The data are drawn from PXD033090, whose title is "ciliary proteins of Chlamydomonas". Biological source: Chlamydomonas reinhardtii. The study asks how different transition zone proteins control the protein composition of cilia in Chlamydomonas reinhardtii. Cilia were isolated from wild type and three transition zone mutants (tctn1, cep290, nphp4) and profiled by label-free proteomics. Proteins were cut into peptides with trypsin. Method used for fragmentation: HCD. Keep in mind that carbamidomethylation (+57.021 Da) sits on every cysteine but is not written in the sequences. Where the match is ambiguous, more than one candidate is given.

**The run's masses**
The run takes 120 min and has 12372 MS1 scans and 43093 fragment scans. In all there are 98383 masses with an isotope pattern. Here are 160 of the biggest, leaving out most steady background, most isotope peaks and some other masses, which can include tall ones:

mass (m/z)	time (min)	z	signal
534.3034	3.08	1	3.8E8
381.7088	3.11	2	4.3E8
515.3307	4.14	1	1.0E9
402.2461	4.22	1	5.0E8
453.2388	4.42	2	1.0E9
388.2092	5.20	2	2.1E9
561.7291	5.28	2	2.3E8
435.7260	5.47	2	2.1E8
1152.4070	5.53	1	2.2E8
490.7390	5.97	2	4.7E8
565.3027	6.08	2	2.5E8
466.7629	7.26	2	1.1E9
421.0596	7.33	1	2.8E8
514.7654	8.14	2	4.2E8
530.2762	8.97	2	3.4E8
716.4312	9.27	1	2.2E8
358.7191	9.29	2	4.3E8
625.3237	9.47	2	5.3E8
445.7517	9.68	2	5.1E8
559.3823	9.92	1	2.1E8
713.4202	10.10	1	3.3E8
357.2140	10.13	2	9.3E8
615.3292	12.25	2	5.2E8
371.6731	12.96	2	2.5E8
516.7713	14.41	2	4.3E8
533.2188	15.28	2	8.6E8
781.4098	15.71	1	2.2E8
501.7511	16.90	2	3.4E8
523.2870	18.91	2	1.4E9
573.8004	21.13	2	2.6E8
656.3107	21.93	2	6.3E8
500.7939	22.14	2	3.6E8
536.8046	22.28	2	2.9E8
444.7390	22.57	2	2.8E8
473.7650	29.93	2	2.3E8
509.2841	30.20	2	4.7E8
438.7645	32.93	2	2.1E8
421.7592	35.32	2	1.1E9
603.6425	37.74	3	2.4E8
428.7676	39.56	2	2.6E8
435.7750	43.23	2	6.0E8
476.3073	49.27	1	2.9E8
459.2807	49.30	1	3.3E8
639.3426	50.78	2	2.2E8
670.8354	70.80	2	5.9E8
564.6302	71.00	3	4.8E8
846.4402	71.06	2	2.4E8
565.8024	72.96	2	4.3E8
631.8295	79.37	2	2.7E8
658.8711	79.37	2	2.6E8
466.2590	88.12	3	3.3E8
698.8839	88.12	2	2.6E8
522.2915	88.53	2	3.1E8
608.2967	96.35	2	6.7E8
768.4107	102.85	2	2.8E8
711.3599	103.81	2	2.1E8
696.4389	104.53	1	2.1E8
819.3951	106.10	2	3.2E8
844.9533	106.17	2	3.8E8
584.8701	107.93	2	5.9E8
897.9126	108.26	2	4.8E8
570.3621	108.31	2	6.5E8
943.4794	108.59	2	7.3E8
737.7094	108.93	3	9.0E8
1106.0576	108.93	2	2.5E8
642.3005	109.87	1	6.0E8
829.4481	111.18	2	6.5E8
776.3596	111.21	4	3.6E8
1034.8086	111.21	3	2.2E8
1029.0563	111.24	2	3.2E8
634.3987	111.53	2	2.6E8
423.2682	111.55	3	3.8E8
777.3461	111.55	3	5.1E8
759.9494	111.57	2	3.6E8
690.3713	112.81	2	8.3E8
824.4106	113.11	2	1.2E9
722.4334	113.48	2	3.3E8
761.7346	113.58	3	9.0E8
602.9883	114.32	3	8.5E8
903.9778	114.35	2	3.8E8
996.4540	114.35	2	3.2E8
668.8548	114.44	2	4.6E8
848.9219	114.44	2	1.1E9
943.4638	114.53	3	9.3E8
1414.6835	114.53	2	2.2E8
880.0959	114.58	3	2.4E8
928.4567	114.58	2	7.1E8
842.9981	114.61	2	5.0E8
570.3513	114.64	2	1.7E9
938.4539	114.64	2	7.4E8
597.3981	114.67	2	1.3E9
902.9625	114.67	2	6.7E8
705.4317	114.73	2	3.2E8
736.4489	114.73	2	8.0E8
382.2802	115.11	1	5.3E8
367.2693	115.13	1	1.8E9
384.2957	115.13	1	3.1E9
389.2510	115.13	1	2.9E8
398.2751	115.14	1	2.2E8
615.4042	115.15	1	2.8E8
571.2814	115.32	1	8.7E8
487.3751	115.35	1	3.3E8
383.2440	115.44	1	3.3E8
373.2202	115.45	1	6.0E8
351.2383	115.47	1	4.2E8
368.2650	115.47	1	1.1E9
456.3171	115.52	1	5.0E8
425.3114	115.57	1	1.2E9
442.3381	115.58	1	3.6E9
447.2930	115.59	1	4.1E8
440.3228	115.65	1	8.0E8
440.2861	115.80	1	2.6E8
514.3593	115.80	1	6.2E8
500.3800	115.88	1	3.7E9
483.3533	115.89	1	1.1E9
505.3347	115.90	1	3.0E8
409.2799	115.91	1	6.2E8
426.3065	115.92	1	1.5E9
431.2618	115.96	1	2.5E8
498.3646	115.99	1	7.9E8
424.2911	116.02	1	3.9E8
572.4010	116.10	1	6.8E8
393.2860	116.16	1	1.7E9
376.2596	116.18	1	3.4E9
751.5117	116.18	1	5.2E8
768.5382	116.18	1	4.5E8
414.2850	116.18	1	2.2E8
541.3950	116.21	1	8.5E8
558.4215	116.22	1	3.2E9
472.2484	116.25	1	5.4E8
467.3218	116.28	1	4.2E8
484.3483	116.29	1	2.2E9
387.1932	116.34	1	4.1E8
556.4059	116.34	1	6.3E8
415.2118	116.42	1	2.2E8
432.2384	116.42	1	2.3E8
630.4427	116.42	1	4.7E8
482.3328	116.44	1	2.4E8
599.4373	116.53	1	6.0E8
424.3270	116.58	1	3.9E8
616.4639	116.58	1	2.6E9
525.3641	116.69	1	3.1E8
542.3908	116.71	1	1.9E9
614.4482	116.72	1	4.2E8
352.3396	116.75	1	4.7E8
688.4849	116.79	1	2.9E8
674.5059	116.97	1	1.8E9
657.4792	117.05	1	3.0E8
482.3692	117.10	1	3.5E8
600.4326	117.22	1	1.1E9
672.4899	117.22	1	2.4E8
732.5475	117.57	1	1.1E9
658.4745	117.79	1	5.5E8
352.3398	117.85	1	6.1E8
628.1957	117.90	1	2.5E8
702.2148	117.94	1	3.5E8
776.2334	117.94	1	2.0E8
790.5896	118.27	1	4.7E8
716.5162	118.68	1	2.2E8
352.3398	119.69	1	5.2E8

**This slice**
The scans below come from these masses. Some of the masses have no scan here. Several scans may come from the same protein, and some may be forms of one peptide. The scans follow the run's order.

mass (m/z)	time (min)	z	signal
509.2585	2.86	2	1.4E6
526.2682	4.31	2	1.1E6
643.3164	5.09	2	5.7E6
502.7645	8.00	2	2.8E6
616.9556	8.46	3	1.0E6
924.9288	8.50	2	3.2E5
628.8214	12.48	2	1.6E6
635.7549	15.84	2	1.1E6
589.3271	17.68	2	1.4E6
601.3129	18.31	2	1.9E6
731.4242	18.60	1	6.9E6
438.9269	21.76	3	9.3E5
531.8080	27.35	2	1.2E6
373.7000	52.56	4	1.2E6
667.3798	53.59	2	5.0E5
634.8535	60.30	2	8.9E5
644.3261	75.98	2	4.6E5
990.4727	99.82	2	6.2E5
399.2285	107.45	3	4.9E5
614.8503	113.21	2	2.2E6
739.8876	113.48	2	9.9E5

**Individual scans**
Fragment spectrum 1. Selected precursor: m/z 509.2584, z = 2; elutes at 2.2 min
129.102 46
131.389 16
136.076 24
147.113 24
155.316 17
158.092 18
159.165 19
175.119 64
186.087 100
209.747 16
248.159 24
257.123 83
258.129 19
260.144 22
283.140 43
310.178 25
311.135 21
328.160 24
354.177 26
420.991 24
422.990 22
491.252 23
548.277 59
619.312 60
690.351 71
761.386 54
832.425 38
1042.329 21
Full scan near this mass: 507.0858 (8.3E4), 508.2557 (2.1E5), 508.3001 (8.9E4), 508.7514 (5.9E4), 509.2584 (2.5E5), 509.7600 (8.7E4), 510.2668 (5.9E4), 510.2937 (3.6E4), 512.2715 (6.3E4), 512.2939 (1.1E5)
Fragment ions: {"b2": 186.087, "b3": 257.123, "y8": 690.351, "y1": 175.119, "y7": 619.312, "y6": 548.277, "y9": 761.386, "y10": 832.425, "b4": 328.160, "y5": 491.252, "b4-NH3": 311.135, "a2": 158.092}
Top candidate: ANAAAAGGTSAR
ID confidence: 0.99
Close rivals: n/a
Protein: Uncharacterized protein (CHLRE_11g475600v5, A0A2K3D8B9)

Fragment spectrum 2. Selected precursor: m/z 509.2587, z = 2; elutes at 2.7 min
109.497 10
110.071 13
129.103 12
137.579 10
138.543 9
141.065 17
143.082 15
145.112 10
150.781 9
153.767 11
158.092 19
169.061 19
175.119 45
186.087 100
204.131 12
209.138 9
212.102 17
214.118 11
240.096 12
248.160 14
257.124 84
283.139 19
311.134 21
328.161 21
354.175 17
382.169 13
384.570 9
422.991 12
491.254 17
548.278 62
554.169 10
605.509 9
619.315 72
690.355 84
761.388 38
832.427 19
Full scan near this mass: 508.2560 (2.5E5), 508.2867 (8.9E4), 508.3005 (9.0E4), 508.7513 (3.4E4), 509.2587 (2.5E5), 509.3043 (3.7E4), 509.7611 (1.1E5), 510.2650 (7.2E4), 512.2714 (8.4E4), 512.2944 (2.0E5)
Same precursor as scan 1. Shared peaks include scan 1's b4, y1, y5, y6, y7, y8, y9 and y10.
Fragment ions: {"b2": 186.087, "b3": 257.124, "y8": 690.355, "y7": 619.315, "y6": 548.278, "y1": 175.119, "y9": 761.388, "b4": 328.161, "b4-NH3": 311.134, "a2": 158.092, "b2-NH3": 169.061, "y10": 832.427, "y5": 491.254, "internal AA": 143.082, "b5-NH3": 382.169, "b3-NH3": 240.096, "internal AAA": 214.118}
Top candidate: ANAAAAGGTSAR
ID confidence: 0.99
Close rivals: n/a
Protein: Uncharacterized protein (CHLRE_11g475600v5, A0A2K3D8B9)

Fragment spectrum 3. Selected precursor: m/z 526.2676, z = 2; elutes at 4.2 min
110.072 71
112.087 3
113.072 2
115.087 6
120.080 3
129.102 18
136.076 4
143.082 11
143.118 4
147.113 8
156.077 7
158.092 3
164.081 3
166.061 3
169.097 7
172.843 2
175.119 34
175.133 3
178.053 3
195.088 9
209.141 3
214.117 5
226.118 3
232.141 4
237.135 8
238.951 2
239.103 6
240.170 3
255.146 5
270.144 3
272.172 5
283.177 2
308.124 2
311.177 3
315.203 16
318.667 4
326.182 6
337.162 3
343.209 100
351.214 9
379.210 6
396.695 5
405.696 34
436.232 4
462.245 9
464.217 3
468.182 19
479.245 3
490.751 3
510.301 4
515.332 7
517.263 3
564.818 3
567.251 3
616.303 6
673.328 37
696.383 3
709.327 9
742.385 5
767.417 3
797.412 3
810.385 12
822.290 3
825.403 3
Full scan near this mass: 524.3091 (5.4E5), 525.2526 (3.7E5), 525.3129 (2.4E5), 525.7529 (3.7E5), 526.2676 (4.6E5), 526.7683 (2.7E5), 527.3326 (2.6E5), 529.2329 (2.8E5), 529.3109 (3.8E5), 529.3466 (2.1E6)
Fragment ions: {"y3": 343.209, "imm. H": 110.072, "y7": 673.328, "y8^2+": 405.696, "y1": 175.119, "y8": 810.385, "b2": 143.082, "b8": 709.327, "internal HG": 195.088, "a4": 351.214, "internal VH": 237.135, "internal PA": 169.097, "b4": 379.210, "y3-NH3": 326.182, "a2": 115.087, "y6": 616.303, "y8-H2O^2+": 396.695, "b5": 436.232, "imm. R-NH3": 112.087, "y1-NH3": 158.092, "y10^2+": 490.751, "internal VH-CO": 209.141, "precursor-H2O^2+": 517.263}
Top candidate: AAVHGSADPAR
ID confidence: 0.99
Close rivals: n/a
Protein: Uncharacterized protein (CHLRE_11g475600v5, A0A2K3D8B9)

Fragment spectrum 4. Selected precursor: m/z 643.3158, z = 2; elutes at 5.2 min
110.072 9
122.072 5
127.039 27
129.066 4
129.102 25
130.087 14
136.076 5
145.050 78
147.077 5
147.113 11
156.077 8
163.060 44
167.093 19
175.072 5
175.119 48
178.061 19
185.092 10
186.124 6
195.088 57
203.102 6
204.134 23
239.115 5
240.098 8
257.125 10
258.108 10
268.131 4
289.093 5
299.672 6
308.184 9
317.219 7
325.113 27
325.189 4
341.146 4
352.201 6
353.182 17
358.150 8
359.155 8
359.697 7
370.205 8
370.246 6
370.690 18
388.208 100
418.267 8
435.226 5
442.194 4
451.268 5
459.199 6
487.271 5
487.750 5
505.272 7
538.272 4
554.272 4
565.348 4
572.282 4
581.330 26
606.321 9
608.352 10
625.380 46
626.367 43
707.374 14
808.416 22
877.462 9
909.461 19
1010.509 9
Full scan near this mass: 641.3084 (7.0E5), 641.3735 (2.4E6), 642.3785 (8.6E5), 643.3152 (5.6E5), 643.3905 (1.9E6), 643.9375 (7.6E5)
Fragment ions: {"y1": 175.119, "y8": 808.416, "y9": 909.461, "y7": 707.374, "b3-H2O": 258.108, "y10": 1010.509, "y6": 606.321, "b4-H2O": 359.155, "y5": 505.272, "b2": 175.072, "a2": 147.077}
Top candidate: SSTTTTTTTTAGR
ID confidence: 0.99
Close rivals: n/a
Protein: Uncharacterized protein (CHLRE_17g712900v5, A8JDF0)

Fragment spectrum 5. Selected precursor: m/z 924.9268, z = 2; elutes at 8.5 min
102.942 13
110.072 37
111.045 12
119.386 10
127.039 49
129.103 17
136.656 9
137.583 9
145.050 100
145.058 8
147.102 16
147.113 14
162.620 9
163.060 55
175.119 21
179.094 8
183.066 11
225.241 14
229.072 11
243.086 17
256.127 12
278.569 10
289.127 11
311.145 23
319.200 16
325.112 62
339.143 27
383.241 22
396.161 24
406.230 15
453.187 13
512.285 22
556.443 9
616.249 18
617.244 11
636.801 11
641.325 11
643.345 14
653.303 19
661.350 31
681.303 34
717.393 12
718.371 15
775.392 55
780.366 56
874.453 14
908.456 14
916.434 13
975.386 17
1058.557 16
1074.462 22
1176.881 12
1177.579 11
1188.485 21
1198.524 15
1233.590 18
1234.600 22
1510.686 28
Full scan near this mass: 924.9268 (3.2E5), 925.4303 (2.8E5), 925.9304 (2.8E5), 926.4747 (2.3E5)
Fragment ions: {"y9": 775.392, "imm. H": 110.072, "y7": 661.350, "y18": 1510.686, "b4": 339.143, "b5": 396.161, "a4": 311.145, "b13": 1074.462, "y15 13C": 1234.600, "b15": 1188.485, "y15": 1233.590, "b7": 616.249, "b12": 975.386, "y1-H2O": 129.103, "y3": 319.200, "y8": 718.371, "y4": 406.230, "y1": 147.113, "y10": 874.453, "y7-H2O": 643.345, "b6": 453.187, "internal PGT": 256.127}
Top candidate: GGSHGGYGGSSAVGGPGTSTAK
ID confidence: 0.99
Close rivals: n/a
Protein: Uncharacterized protein (CHLRE_11g475600v5, A0A2K3D8B9)

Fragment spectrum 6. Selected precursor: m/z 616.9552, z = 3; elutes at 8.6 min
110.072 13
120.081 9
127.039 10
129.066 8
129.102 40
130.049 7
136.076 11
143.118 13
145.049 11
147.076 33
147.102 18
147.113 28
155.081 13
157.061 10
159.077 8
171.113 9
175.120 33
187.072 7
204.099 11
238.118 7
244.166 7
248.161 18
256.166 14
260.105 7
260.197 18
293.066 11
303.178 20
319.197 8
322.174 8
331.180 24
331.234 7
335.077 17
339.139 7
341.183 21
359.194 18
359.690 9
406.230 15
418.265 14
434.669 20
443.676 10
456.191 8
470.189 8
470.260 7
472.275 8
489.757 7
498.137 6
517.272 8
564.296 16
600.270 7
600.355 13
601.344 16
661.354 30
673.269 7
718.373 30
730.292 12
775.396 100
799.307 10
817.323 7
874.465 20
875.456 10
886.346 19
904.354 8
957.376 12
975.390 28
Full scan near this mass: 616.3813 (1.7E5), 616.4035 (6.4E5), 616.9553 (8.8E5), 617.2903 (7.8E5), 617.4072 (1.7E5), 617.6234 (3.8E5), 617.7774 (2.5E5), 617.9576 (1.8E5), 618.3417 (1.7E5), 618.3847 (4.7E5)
Same neutral mass as scan 5, in a different charge state and at about the same time. The peaks in common include scan 5's b12, y1, y3, y4, y7, y8, y9 and y10.
Fragment ions: {"y9": 775.396, "y1-H2O": 129.102, "y8": 718.373, "y7": 661.354, "y1": 147.113, "b12": 975.390, "y7^2+": 331.180, "y10": 874.465, "b11-H2O": 886.346, "y6": 564.296, "y4": 406.230, "internal AV-CO": 143.118, "internal GP": 155.081, "imm. H": 110.072, "b12-H2O": 957.376, "b9": 730.292, "imm. Y": 136.076, "b10-H2O": 799.307, "b11-H2O^2+": 443.676, "internal AV": 171.113, "y8^2+": 359.690, "y7-H2O^2+": 322.174, "y3": 319.197, "b11": 904.354, "internal SA": 159.077, "b4": 339.139, "b8": 673.269, "b10": 817.323}
Top candidate: GGSHGGYGGSSAVGGPGTSTAK
ID confidence: 0.99
Close rivals: n/a
Protein: Uncharacterized protein (CHLRE_11g475600v5, A0A2K3D8B9)

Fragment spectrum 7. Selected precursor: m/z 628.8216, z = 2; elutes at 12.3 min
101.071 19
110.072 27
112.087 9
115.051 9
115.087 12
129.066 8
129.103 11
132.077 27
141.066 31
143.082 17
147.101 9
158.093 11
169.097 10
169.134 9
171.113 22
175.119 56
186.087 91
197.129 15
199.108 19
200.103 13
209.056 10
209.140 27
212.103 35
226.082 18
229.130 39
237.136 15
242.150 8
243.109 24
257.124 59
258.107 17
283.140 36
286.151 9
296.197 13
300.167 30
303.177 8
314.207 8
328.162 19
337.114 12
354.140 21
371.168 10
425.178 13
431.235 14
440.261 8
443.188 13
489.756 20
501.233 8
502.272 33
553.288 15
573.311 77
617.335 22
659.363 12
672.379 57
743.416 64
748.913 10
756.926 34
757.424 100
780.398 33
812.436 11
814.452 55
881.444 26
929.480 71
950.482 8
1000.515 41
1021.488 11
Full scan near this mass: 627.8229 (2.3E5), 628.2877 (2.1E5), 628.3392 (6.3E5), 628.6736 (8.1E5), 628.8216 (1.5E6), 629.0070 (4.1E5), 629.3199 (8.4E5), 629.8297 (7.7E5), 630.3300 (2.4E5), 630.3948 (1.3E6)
Fragment ions: {"b3": 186.087, "y5": 573.311, "y9": 929.480, "y7": 743.416, "b4": 257.124, "y6": 672.379, "y1": 175.119, "y8": 814.452, "y10": 1000.515, "a4": 229.130, "y4": 502.272, "a5": 300.167, "internal AV": 171.113, "imm. Q": 101.071, "b5": 328.162, "internal AA": 143.082, "internal AAD": 258.107, "y3": 431.235, "internal AQ": 200.103, "b6": 443.188, "b6-H2O": 425.178, "internal AA-CO": 115.087, "a3": 158.093, "y2-NH3": 286.151, "b2": 115.051, "imm. R-NH3": 112.087, "internal AAV": 242.150, "y2": 303.177, "internal GA": 129.066}
Top candidate: GGAAADAAVAAQQR
ID confidence: 0.99
Close rivals: n/a
Protein: Uncharacterized protein (CHLRE_11g475600v5, A0A2K3D8B9)

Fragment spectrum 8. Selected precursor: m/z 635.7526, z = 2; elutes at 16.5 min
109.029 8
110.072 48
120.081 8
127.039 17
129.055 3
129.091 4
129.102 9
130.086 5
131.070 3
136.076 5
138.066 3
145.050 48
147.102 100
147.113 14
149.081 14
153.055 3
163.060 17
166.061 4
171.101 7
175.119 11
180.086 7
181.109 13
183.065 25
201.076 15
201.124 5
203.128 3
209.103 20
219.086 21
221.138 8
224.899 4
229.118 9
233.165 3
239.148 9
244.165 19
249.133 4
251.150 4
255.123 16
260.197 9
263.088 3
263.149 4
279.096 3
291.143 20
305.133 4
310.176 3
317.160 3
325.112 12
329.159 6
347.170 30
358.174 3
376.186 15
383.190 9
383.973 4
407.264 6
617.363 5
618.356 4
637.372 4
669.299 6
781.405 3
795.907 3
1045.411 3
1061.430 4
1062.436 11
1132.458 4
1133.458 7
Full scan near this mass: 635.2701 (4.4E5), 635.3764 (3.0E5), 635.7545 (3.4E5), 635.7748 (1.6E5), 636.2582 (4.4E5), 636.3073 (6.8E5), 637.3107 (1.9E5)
Fragment ions: none made
Top candidate: not identified

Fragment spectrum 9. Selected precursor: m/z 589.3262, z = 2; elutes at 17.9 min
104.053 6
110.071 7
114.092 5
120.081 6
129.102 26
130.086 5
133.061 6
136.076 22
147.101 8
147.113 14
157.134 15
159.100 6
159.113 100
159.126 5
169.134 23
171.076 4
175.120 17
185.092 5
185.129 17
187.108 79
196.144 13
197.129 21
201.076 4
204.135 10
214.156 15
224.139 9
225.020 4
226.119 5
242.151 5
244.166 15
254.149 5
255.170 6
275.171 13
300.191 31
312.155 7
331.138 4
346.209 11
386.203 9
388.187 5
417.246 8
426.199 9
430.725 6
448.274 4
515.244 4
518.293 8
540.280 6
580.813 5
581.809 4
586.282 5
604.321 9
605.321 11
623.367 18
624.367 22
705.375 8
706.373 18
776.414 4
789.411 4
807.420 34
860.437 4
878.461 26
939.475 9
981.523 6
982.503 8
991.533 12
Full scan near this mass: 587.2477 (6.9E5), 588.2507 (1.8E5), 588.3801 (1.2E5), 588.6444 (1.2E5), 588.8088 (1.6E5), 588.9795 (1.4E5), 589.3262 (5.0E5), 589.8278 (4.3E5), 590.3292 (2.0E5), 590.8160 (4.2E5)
Fragment ions: {"a2": 159.113, "b2": 187.108, "y9": 807.420, "b3": 300.191, "y1-H2O": 129.102, "y10": 878.461, "y8": 706.373, "internal LA": 185.129, "internal LA-CO": 157.134, "y1": 147.113, "y3": 275.171, "y4": 346.209, "y7": 605.321, "y2": 204.135, "y5": 417.246, "y6": 518.293, "y10-H2O^2+": 430.725, "y1-NH3": 130.086, "precursor-NH3^2+": 580.813, "y9-H2O": 789.411}
Top candidate: SVLATTSTAAAGK
ID confidence: 0.99
Close rivals: n/a
Protein: Uncharacterized protein (CHLRE_11g475600v5, A0A2K3D8B9)

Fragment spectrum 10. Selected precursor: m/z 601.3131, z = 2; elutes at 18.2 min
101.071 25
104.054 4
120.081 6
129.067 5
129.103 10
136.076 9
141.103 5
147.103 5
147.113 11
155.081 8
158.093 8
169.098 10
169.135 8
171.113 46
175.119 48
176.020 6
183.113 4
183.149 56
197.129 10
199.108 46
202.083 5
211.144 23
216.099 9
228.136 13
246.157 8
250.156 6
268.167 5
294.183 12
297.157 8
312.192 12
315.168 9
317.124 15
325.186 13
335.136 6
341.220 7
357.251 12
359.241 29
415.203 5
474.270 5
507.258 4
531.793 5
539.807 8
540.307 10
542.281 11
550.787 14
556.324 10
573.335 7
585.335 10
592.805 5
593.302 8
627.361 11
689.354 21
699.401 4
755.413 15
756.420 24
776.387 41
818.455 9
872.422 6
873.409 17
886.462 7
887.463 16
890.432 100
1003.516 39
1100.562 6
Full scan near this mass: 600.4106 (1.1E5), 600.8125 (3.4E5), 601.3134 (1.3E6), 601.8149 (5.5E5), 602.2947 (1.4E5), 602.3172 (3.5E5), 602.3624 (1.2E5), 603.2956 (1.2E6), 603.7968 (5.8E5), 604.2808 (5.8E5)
Fragment ions: {"y8": 890.432, "internal PI-CO": 183.149, "y1": 175.119, "a2": 171.113, "b2": 199.108, "y7": 776.387, "y9": 1003.516, "y3": 359.241, "imm. Q": 101.071, "internal PI": 211.144, "y6": 689.354, "y8-NH3": 873.409, "y10^2+": 550.787, "internal IN": 228.136, "internal PIN": 325.186, "b3-H2O": 294.183, "b3": 312.192, "y10-NH3^2+": 542.281, "internal INS": 315.168, "internal SQ": 216.099, "y2": 246.157, "y1-NH3": 158.093, "internal INS-H2O": 297.157, "y8-H2O": 872.422, "y10": 1100.562, "internal NS": 202.083, "y4": 474.270, "precursor-NH3^2+": 592.805}
Top candidate: TPINSSQDLAR
ID confidence: 0.99
Close rivals: n/a
Protein: Uncharacterized protein (CHLRE_11g475600v5, A0A2K3D8B9)

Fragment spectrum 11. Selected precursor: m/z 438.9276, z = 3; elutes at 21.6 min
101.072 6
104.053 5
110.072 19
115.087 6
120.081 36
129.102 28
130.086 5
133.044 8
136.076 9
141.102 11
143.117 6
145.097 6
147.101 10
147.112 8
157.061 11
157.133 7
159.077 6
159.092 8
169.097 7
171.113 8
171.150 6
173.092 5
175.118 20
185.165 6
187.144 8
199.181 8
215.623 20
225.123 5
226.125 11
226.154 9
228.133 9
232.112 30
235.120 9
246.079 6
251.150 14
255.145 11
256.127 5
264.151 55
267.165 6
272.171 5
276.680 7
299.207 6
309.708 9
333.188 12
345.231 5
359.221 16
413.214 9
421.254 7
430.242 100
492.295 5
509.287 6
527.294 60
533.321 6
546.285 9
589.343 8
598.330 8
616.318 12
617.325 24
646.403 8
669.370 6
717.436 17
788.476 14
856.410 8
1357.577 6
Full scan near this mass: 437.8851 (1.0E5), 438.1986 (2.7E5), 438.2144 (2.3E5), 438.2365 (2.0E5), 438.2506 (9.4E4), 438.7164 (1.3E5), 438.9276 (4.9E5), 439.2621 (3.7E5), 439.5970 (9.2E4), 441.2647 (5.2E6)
Fragment ions: {"y4": 430.242, "y5": 527.294, "y5^2+": 264.151, "y1": 175.118, "y4^2+": 215.623, "imm. H": 110.072, "b7": 717.436, "b7^2+": 359.221, "internal HL": 251.150, "b8": 788.476, "y3": 333.188, "y5-H2O^2+": 255.145, "internal AP-CO": 141.102, "y4-NH3": 413.214, "b2": 226.154, "internal PH": 235.120, "internal LG": 171.113, "internal PHLGLA": 589.343, "y6": 598.330, "b6": 646.403, "internal HLGL": 421.254, "internal AP": 169.097, "b5^2+": 267.165, "y7": 669.370, "b5": 533.321, "internal LG-CO": 143.117, "y5-H2O": 509.287, "internal GT": 159.077, "internal PGT": 256.127}
Top candidate: KPHLGLAAPPGTR
ID confidence: 0.99
Close rivals: n/a
Protein: Uncharacterized protein (CHLRE_11g475600v5, A0A2K3D8B9)

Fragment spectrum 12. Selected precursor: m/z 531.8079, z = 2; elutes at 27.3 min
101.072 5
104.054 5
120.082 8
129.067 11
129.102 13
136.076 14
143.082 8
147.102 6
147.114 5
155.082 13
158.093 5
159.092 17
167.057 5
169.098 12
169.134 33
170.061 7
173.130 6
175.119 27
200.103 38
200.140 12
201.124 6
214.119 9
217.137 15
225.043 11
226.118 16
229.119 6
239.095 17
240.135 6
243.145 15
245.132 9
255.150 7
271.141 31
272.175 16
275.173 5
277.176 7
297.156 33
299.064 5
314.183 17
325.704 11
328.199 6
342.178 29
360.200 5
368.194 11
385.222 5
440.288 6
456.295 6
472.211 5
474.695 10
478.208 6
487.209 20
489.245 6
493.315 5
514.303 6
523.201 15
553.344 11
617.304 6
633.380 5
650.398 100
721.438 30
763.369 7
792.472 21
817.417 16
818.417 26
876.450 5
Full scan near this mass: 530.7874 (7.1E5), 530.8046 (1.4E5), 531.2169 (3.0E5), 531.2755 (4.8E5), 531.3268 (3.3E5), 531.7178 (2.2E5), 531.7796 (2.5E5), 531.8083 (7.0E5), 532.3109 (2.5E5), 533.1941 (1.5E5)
Fragment ions: {"y6": 650.398, "b3": 200.103, "b4": 271.141, "y7": 721.438, "b5": 342.178, "y1": 175.119, "y8": 792.472, "a5": 314.183, "a4": 243.145, "y5": 553.344, "b2": 129.067, "y6^2+": 325.704, "internal AAA": 214.119, "internal AAP": 240.135, "y4": 456.295, "a2": 101.072, "y1-NH3": 158.093}
Top candidate: AGAAAAPPPLAR
ID confidence: 0.99
Close rivals: n/a
Protein: Uncharacterized protein (CHLRE_11g475600v5, A0A2K3D8B9)
Likely also present: LMSLQEANR, 2+, precursor 531.28. Ions: b2 245.132, y3 360.200, y4 489.245, y5 617.304, y7 817.417

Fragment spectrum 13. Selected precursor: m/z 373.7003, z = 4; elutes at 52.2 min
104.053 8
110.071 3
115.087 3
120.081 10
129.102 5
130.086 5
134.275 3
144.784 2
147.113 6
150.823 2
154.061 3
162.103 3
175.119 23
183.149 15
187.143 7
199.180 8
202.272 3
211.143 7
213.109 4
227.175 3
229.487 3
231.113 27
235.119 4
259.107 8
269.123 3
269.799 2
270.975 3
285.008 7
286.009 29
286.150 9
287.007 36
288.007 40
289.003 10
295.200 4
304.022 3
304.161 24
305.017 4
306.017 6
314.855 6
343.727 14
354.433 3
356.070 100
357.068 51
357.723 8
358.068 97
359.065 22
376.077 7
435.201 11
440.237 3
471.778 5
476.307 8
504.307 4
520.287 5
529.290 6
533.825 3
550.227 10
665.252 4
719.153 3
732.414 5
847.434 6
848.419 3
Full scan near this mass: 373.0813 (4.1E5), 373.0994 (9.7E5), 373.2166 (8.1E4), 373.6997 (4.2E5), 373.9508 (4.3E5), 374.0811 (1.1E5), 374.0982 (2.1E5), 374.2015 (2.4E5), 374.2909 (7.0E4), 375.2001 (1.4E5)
Fragment ions: none made
Top candidate: no peptide assigned

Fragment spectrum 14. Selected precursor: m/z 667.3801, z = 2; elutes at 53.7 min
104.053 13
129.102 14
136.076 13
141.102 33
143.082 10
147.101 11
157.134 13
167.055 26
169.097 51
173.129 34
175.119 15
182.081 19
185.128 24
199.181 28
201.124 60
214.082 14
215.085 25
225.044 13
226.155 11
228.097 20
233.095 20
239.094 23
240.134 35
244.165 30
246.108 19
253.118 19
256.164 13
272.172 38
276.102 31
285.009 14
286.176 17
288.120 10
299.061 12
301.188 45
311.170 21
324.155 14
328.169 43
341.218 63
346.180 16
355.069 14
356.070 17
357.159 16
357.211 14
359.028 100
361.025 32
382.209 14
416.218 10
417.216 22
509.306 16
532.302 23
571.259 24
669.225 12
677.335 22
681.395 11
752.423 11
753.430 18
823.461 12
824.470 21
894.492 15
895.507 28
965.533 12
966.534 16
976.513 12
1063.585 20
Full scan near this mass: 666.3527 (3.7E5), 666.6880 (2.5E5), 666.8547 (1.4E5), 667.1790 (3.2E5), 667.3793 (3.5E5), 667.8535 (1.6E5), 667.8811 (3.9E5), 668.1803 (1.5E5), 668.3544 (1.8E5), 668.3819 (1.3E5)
Fragment ions: {"y3": 341.218, "b2": 201.124, "a2": 173.129, "y2": 244.165, "y5": 509.306, "y10": 894.492, "y1-H2O": 129.102, "y11": 965.533, "y9": 823.461, "y7": 681.395, "y2-H2O": 226.155, "y8": 752.423}
Top candidate: SLAPAAAAATPAPPK
ID confidence: 0.99
Close rivals: n/a
Protein: Uncharacterized protein (CHLRE_11g475600v5, A0A2K3D8B9)

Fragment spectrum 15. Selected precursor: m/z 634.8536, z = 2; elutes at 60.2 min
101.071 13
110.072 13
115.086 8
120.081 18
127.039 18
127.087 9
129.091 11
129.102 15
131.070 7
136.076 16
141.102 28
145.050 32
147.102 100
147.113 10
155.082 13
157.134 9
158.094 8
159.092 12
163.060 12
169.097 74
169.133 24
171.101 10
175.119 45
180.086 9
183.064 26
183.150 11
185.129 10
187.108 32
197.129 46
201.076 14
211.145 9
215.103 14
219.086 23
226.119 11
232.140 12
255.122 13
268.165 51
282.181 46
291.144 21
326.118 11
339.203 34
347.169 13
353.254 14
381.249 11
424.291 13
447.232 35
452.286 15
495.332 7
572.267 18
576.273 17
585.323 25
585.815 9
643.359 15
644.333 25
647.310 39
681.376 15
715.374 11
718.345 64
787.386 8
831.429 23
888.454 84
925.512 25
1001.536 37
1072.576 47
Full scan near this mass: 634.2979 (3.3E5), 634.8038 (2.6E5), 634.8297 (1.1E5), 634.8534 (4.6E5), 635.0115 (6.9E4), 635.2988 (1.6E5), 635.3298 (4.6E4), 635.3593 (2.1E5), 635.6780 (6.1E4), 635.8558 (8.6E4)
Fragment ions: {"y9": 888.454, "y7": 718.345, "b3": 268.165, "y11": 1072.576, "b2": 197.129, "internal PAL": 282.181, "y1": 175.119, "y6": 647.310, "y10": 1001.536, "y4": 447.232, "internal PALG": 339.203, "y12^2+": 585.323, "a2": 169.133, "y8": 831.429, "y5": 576.273, "internal PALGL": 452.286, "a4": 353.254, "imm. Q": 101.071, "b4": 381.249, "y1-NH3": 158.094}
Top candidate: VPALGLAAEGSQR
ID confidence: 0.99
Close rivals: n/a
Protein: Uncharacterized protein (CHLRE_11g475600v5, A0A2K3D8B9)

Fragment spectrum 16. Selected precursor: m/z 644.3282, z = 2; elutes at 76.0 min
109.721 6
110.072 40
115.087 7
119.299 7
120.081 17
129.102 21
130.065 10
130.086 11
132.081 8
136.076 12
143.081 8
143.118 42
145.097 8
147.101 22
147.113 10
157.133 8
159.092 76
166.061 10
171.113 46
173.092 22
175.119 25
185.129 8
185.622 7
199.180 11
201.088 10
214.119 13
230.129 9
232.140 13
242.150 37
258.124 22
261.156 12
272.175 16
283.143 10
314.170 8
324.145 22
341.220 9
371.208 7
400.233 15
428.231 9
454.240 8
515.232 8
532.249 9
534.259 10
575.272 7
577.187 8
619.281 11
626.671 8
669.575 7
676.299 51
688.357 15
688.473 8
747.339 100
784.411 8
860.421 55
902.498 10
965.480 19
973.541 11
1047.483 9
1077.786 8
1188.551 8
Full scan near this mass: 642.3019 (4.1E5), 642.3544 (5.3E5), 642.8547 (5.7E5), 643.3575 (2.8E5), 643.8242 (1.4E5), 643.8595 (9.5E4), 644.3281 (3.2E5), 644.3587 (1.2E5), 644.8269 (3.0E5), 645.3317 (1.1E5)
Fragment ions: {"y8": 747.339, "imm. W": 159.092, "y9": 860.421, "y7": 676.299, "b2": 171.113, "a2": 143.118, "b3": 242.150, "y1": 175.119, "internal AW": 258.124, "a4": 400.233, "y2": 232.140, "y6": 619.281, "y5": 532.249, "internal AW-CO": 230.129, "b4": 428.231, "internal LA": 185.129, "internal LA-CO": 157.133, "internal LAW": 371.208}
Top candidate: GLAWLAGSGNEGR
ID confidence: 0.99
Close rivals: n/a
Protein: Uncharacterized protein (CHLRE_11g475600v5, A0A2K3D8B9)

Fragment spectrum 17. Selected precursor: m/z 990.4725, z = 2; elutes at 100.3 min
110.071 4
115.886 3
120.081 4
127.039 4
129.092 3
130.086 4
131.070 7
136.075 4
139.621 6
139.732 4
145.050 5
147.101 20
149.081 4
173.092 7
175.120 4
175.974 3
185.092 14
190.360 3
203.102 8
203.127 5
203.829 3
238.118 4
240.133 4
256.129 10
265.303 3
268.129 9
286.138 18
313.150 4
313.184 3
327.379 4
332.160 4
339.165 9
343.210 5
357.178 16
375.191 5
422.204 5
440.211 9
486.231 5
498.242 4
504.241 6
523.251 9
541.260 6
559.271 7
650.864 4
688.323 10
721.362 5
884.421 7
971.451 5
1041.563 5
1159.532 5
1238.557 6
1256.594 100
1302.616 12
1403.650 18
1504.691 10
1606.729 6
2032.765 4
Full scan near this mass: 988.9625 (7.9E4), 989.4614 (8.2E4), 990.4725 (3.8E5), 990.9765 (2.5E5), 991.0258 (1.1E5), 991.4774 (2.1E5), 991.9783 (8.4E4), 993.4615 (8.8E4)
Fragment ions: {"y12": 1256.594, "y13": 1403.650, "b3-H2O": 286.138, "b4-H2O": 357.178, "b2-H2O": 185.092, "internal SPA": 256.129, "y14": 1504.691, "b2": 203.102, "b6-H2O": 559.271, "internal TA": 173.092, "y8": 884.421, "y12-H2O": 1238.557, "y3": 343.210, "y9": 971.451, "y9^2+": 486.231, "b4": 375.191, "y11": 1159.532, "y7": 721.362, "internal SPA-H2O": 238.118, "imm. F": 120.081, "internal FPS": 332.160, "y1": 175.120, "imm. Y": 136.075}
Top candidate: TTTATTFPSTSYGFSSPAR
ID confidence: 0.99
Close rivals: n/a
Protein: Uncharacterized protein (CHLRE_17g712900v5, A8JDF0)

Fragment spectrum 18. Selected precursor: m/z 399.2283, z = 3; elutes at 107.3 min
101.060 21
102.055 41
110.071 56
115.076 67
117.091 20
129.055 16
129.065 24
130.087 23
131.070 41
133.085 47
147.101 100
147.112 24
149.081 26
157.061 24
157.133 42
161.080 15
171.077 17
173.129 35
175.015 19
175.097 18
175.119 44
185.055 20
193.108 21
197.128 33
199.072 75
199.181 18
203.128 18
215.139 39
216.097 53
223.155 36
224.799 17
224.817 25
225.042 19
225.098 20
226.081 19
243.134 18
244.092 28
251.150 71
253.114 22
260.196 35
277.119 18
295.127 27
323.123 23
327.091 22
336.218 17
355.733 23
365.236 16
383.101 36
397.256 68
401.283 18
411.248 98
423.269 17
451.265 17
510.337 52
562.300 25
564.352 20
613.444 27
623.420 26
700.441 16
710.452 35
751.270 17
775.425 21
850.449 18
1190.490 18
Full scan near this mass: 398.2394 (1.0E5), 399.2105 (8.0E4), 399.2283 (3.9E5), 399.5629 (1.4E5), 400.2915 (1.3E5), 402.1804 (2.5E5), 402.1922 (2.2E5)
Fragment ions: {"y7-H2O^2+": 411.248, "y3": 397.256, "imm. H": 110.071, "a2": 216.097, "y4": 510.337, "imm. E": 102.055, "y2": 260.196, "y6": 710.452, "b2": 244.092, "y5": 623.420, "y1": 147.112, "y1-NH3": 130.087, "y6^2+": 355.733, "b2-H2O": 226.081, "internal SLLH": 451.265}
Top candidate: NEIESLLHIK
ID confidence: 0.99
Close rivals: n/a
Protein: RING-type E3 ubiquitin transferase (CHLRE_03g173900v5, A8IE95)

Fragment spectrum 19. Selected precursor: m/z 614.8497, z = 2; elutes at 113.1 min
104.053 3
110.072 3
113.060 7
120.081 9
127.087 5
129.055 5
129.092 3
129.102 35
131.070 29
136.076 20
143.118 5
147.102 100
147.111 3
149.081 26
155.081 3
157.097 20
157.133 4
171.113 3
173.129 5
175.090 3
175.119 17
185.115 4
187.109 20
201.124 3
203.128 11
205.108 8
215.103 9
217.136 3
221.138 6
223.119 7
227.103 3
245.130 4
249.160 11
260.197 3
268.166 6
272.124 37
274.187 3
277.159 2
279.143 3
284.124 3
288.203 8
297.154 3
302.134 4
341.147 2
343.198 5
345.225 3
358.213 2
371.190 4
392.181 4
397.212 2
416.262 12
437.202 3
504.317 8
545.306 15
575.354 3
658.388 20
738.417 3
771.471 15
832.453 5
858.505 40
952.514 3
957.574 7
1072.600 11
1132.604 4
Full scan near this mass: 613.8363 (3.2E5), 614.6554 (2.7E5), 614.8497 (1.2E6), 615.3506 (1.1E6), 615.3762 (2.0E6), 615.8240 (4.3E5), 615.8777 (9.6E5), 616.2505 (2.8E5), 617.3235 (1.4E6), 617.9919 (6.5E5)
Fragment ions: {"y8": 858.505, "b3": 272.124, "a2": 129.102, "y6": 658.388, "b2": 157.097, "y1": 175.119, "y7": 771.471, "y5": 545.306, "y4": 416.262, "y10": 1072.600, "y9": 957.574, "a4": 343.198, "b4": 371.190, "internal DVS": 302.134, "y3": 345.225, "y2": 274.187, "internal DVS-H2O": 284.124}
Top candidate: GVDVSLLEAAVR
ID confidence: 0.99
Close rivals: n/a
Protein: Uncharacterized protein (CHLRE_11g475600v5, A0A2K3D8B9)

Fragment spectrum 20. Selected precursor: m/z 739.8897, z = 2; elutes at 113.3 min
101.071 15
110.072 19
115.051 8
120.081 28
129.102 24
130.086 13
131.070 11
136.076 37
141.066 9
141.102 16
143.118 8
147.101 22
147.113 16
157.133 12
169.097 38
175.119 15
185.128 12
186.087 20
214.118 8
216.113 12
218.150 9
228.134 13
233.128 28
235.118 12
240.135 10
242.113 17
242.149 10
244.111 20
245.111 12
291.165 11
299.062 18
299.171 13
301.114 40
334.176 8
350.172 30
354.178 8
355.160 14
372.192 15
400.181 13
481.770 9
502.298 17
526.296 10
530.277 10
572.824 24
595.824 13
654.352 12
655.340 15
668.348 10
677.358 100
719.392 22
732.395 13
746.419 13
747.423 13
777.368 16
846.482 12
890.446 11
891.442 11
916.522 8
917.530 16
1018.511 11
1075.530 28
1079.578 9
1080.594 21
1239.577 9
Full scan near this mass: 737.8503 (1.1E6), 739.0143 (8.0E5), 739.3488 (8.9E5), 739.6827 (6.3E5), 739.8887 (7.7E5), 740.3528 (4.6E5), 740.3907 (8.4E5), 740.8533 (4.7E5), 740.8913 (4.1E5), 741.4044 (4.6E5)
Fragment ions: {"b4": 301.114, "imm. Y": 136.076, "y1-H2O": 129.102, "b3": 186.087, "y5": 502.298, "y1": 147.113, "imm. Q": 101.071, "y7": 746.419, "y1-NH3": 130.086, "b5": 400.181, "y2": 218.150, "y10": 1079.578, "y9": 916.522, "b2": 115.051}
Top candidate: GGADVYAVMLGQVAK
ID confidence: 0.99
Close rivals: n/a
Protein: Uncharacterized protein (CHLRE_11g475600v5, A0A2K3D8B9)

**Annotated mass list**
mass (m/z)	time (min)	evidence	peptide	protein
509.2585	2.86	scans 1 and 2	ANAAAAGGTSAR	Uncharacterized protein (A0A2K3D8B9)
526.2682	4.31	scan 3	AAVHGSADPAR	Uncharacterized protein (A0A2K3D8B9)
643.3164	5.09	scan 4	SSTTTTTTTTAGR	Uncharacterized protein (A8JDF0)
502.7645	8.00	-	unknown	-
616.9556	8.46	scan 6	GGSHGGYGGSSAVGGPGTSTAK	Uncharacterized protein (A0A2K3D8B9)
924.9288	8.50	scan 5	GGSHGGYGGSSAVGGPGTSTAK	Uncharacterized protein (A0A2K3D8B9)
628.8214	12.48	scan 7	GGAAADAAVAAQQR	Uncharacterized protein (A0A2K3D8B9)
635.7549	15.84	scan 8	unknown	-
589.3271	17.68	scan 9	SVLATTSTAAAGK	Uncharacterized protein (A0A2K3D8B9)
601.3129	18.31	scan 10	TPINSSQDLAR	Uncharacterized protein (A0A2K3D8B9)
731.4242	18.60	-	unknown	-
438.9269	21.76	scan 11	KPHLGLAAPPGTR	Uncharacterized protein (A0A2K3D8B9)
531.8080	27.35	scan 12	AGAAAAPPPLAR	Uncharacterized protein (A0A2K3D8B9)
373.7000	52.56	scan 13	unknown	-
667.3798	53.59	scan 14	SLAPAAAAATPAPPK	Uncharacterized protein (A0A2K3D8B9)
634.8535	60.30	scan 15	VPALGLAAEGSQR	Uncharacterized protein (A0A2K3D8B9)
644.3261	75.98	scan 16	GLAWLAGSGNEGR	Uncharacterized protein (A0A2K3D8B9)
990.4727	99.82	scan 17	TTTATTFPSTSYGFSSPAR	Uncharacterized protein (A8JDF0)
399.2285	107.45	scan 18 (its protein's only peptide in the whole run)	NEIESLLHIK	RING-type E3 ubiquitin transferase (A8IE95) (rests on one peptide)
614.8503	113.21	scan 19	GVDVSLLEAAVR	Uncharacterized protein (A0A2K3D8B9)
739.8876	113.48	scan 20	GGADVYAVMLGQVAK	Uncharacterized protein (A0A2K3D8B9)

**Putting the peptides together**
- Scans 1, 2, 3, 5, 6, 7, 9, 10, 11, 12, 14, 15, 16, 19 and 20: 13 peptides of Uncharacterized protein (CHLRE_11g475600v5, A0A2K3D8B9). These scans cover residues 112-137, 277-290, 674-688, 798-809, 1203-1224, 2059-2083, 2309-2319, 2811-2822, 3033-3045, 3260-3272 and 3284-3296 of its 3707 residues.
- Scans 4 and 17: 2 peptides of Uncharacterized protein (CHLRE_17g712900v5, A8JDF0). These scans cover residues 38-69 of its 201 residues.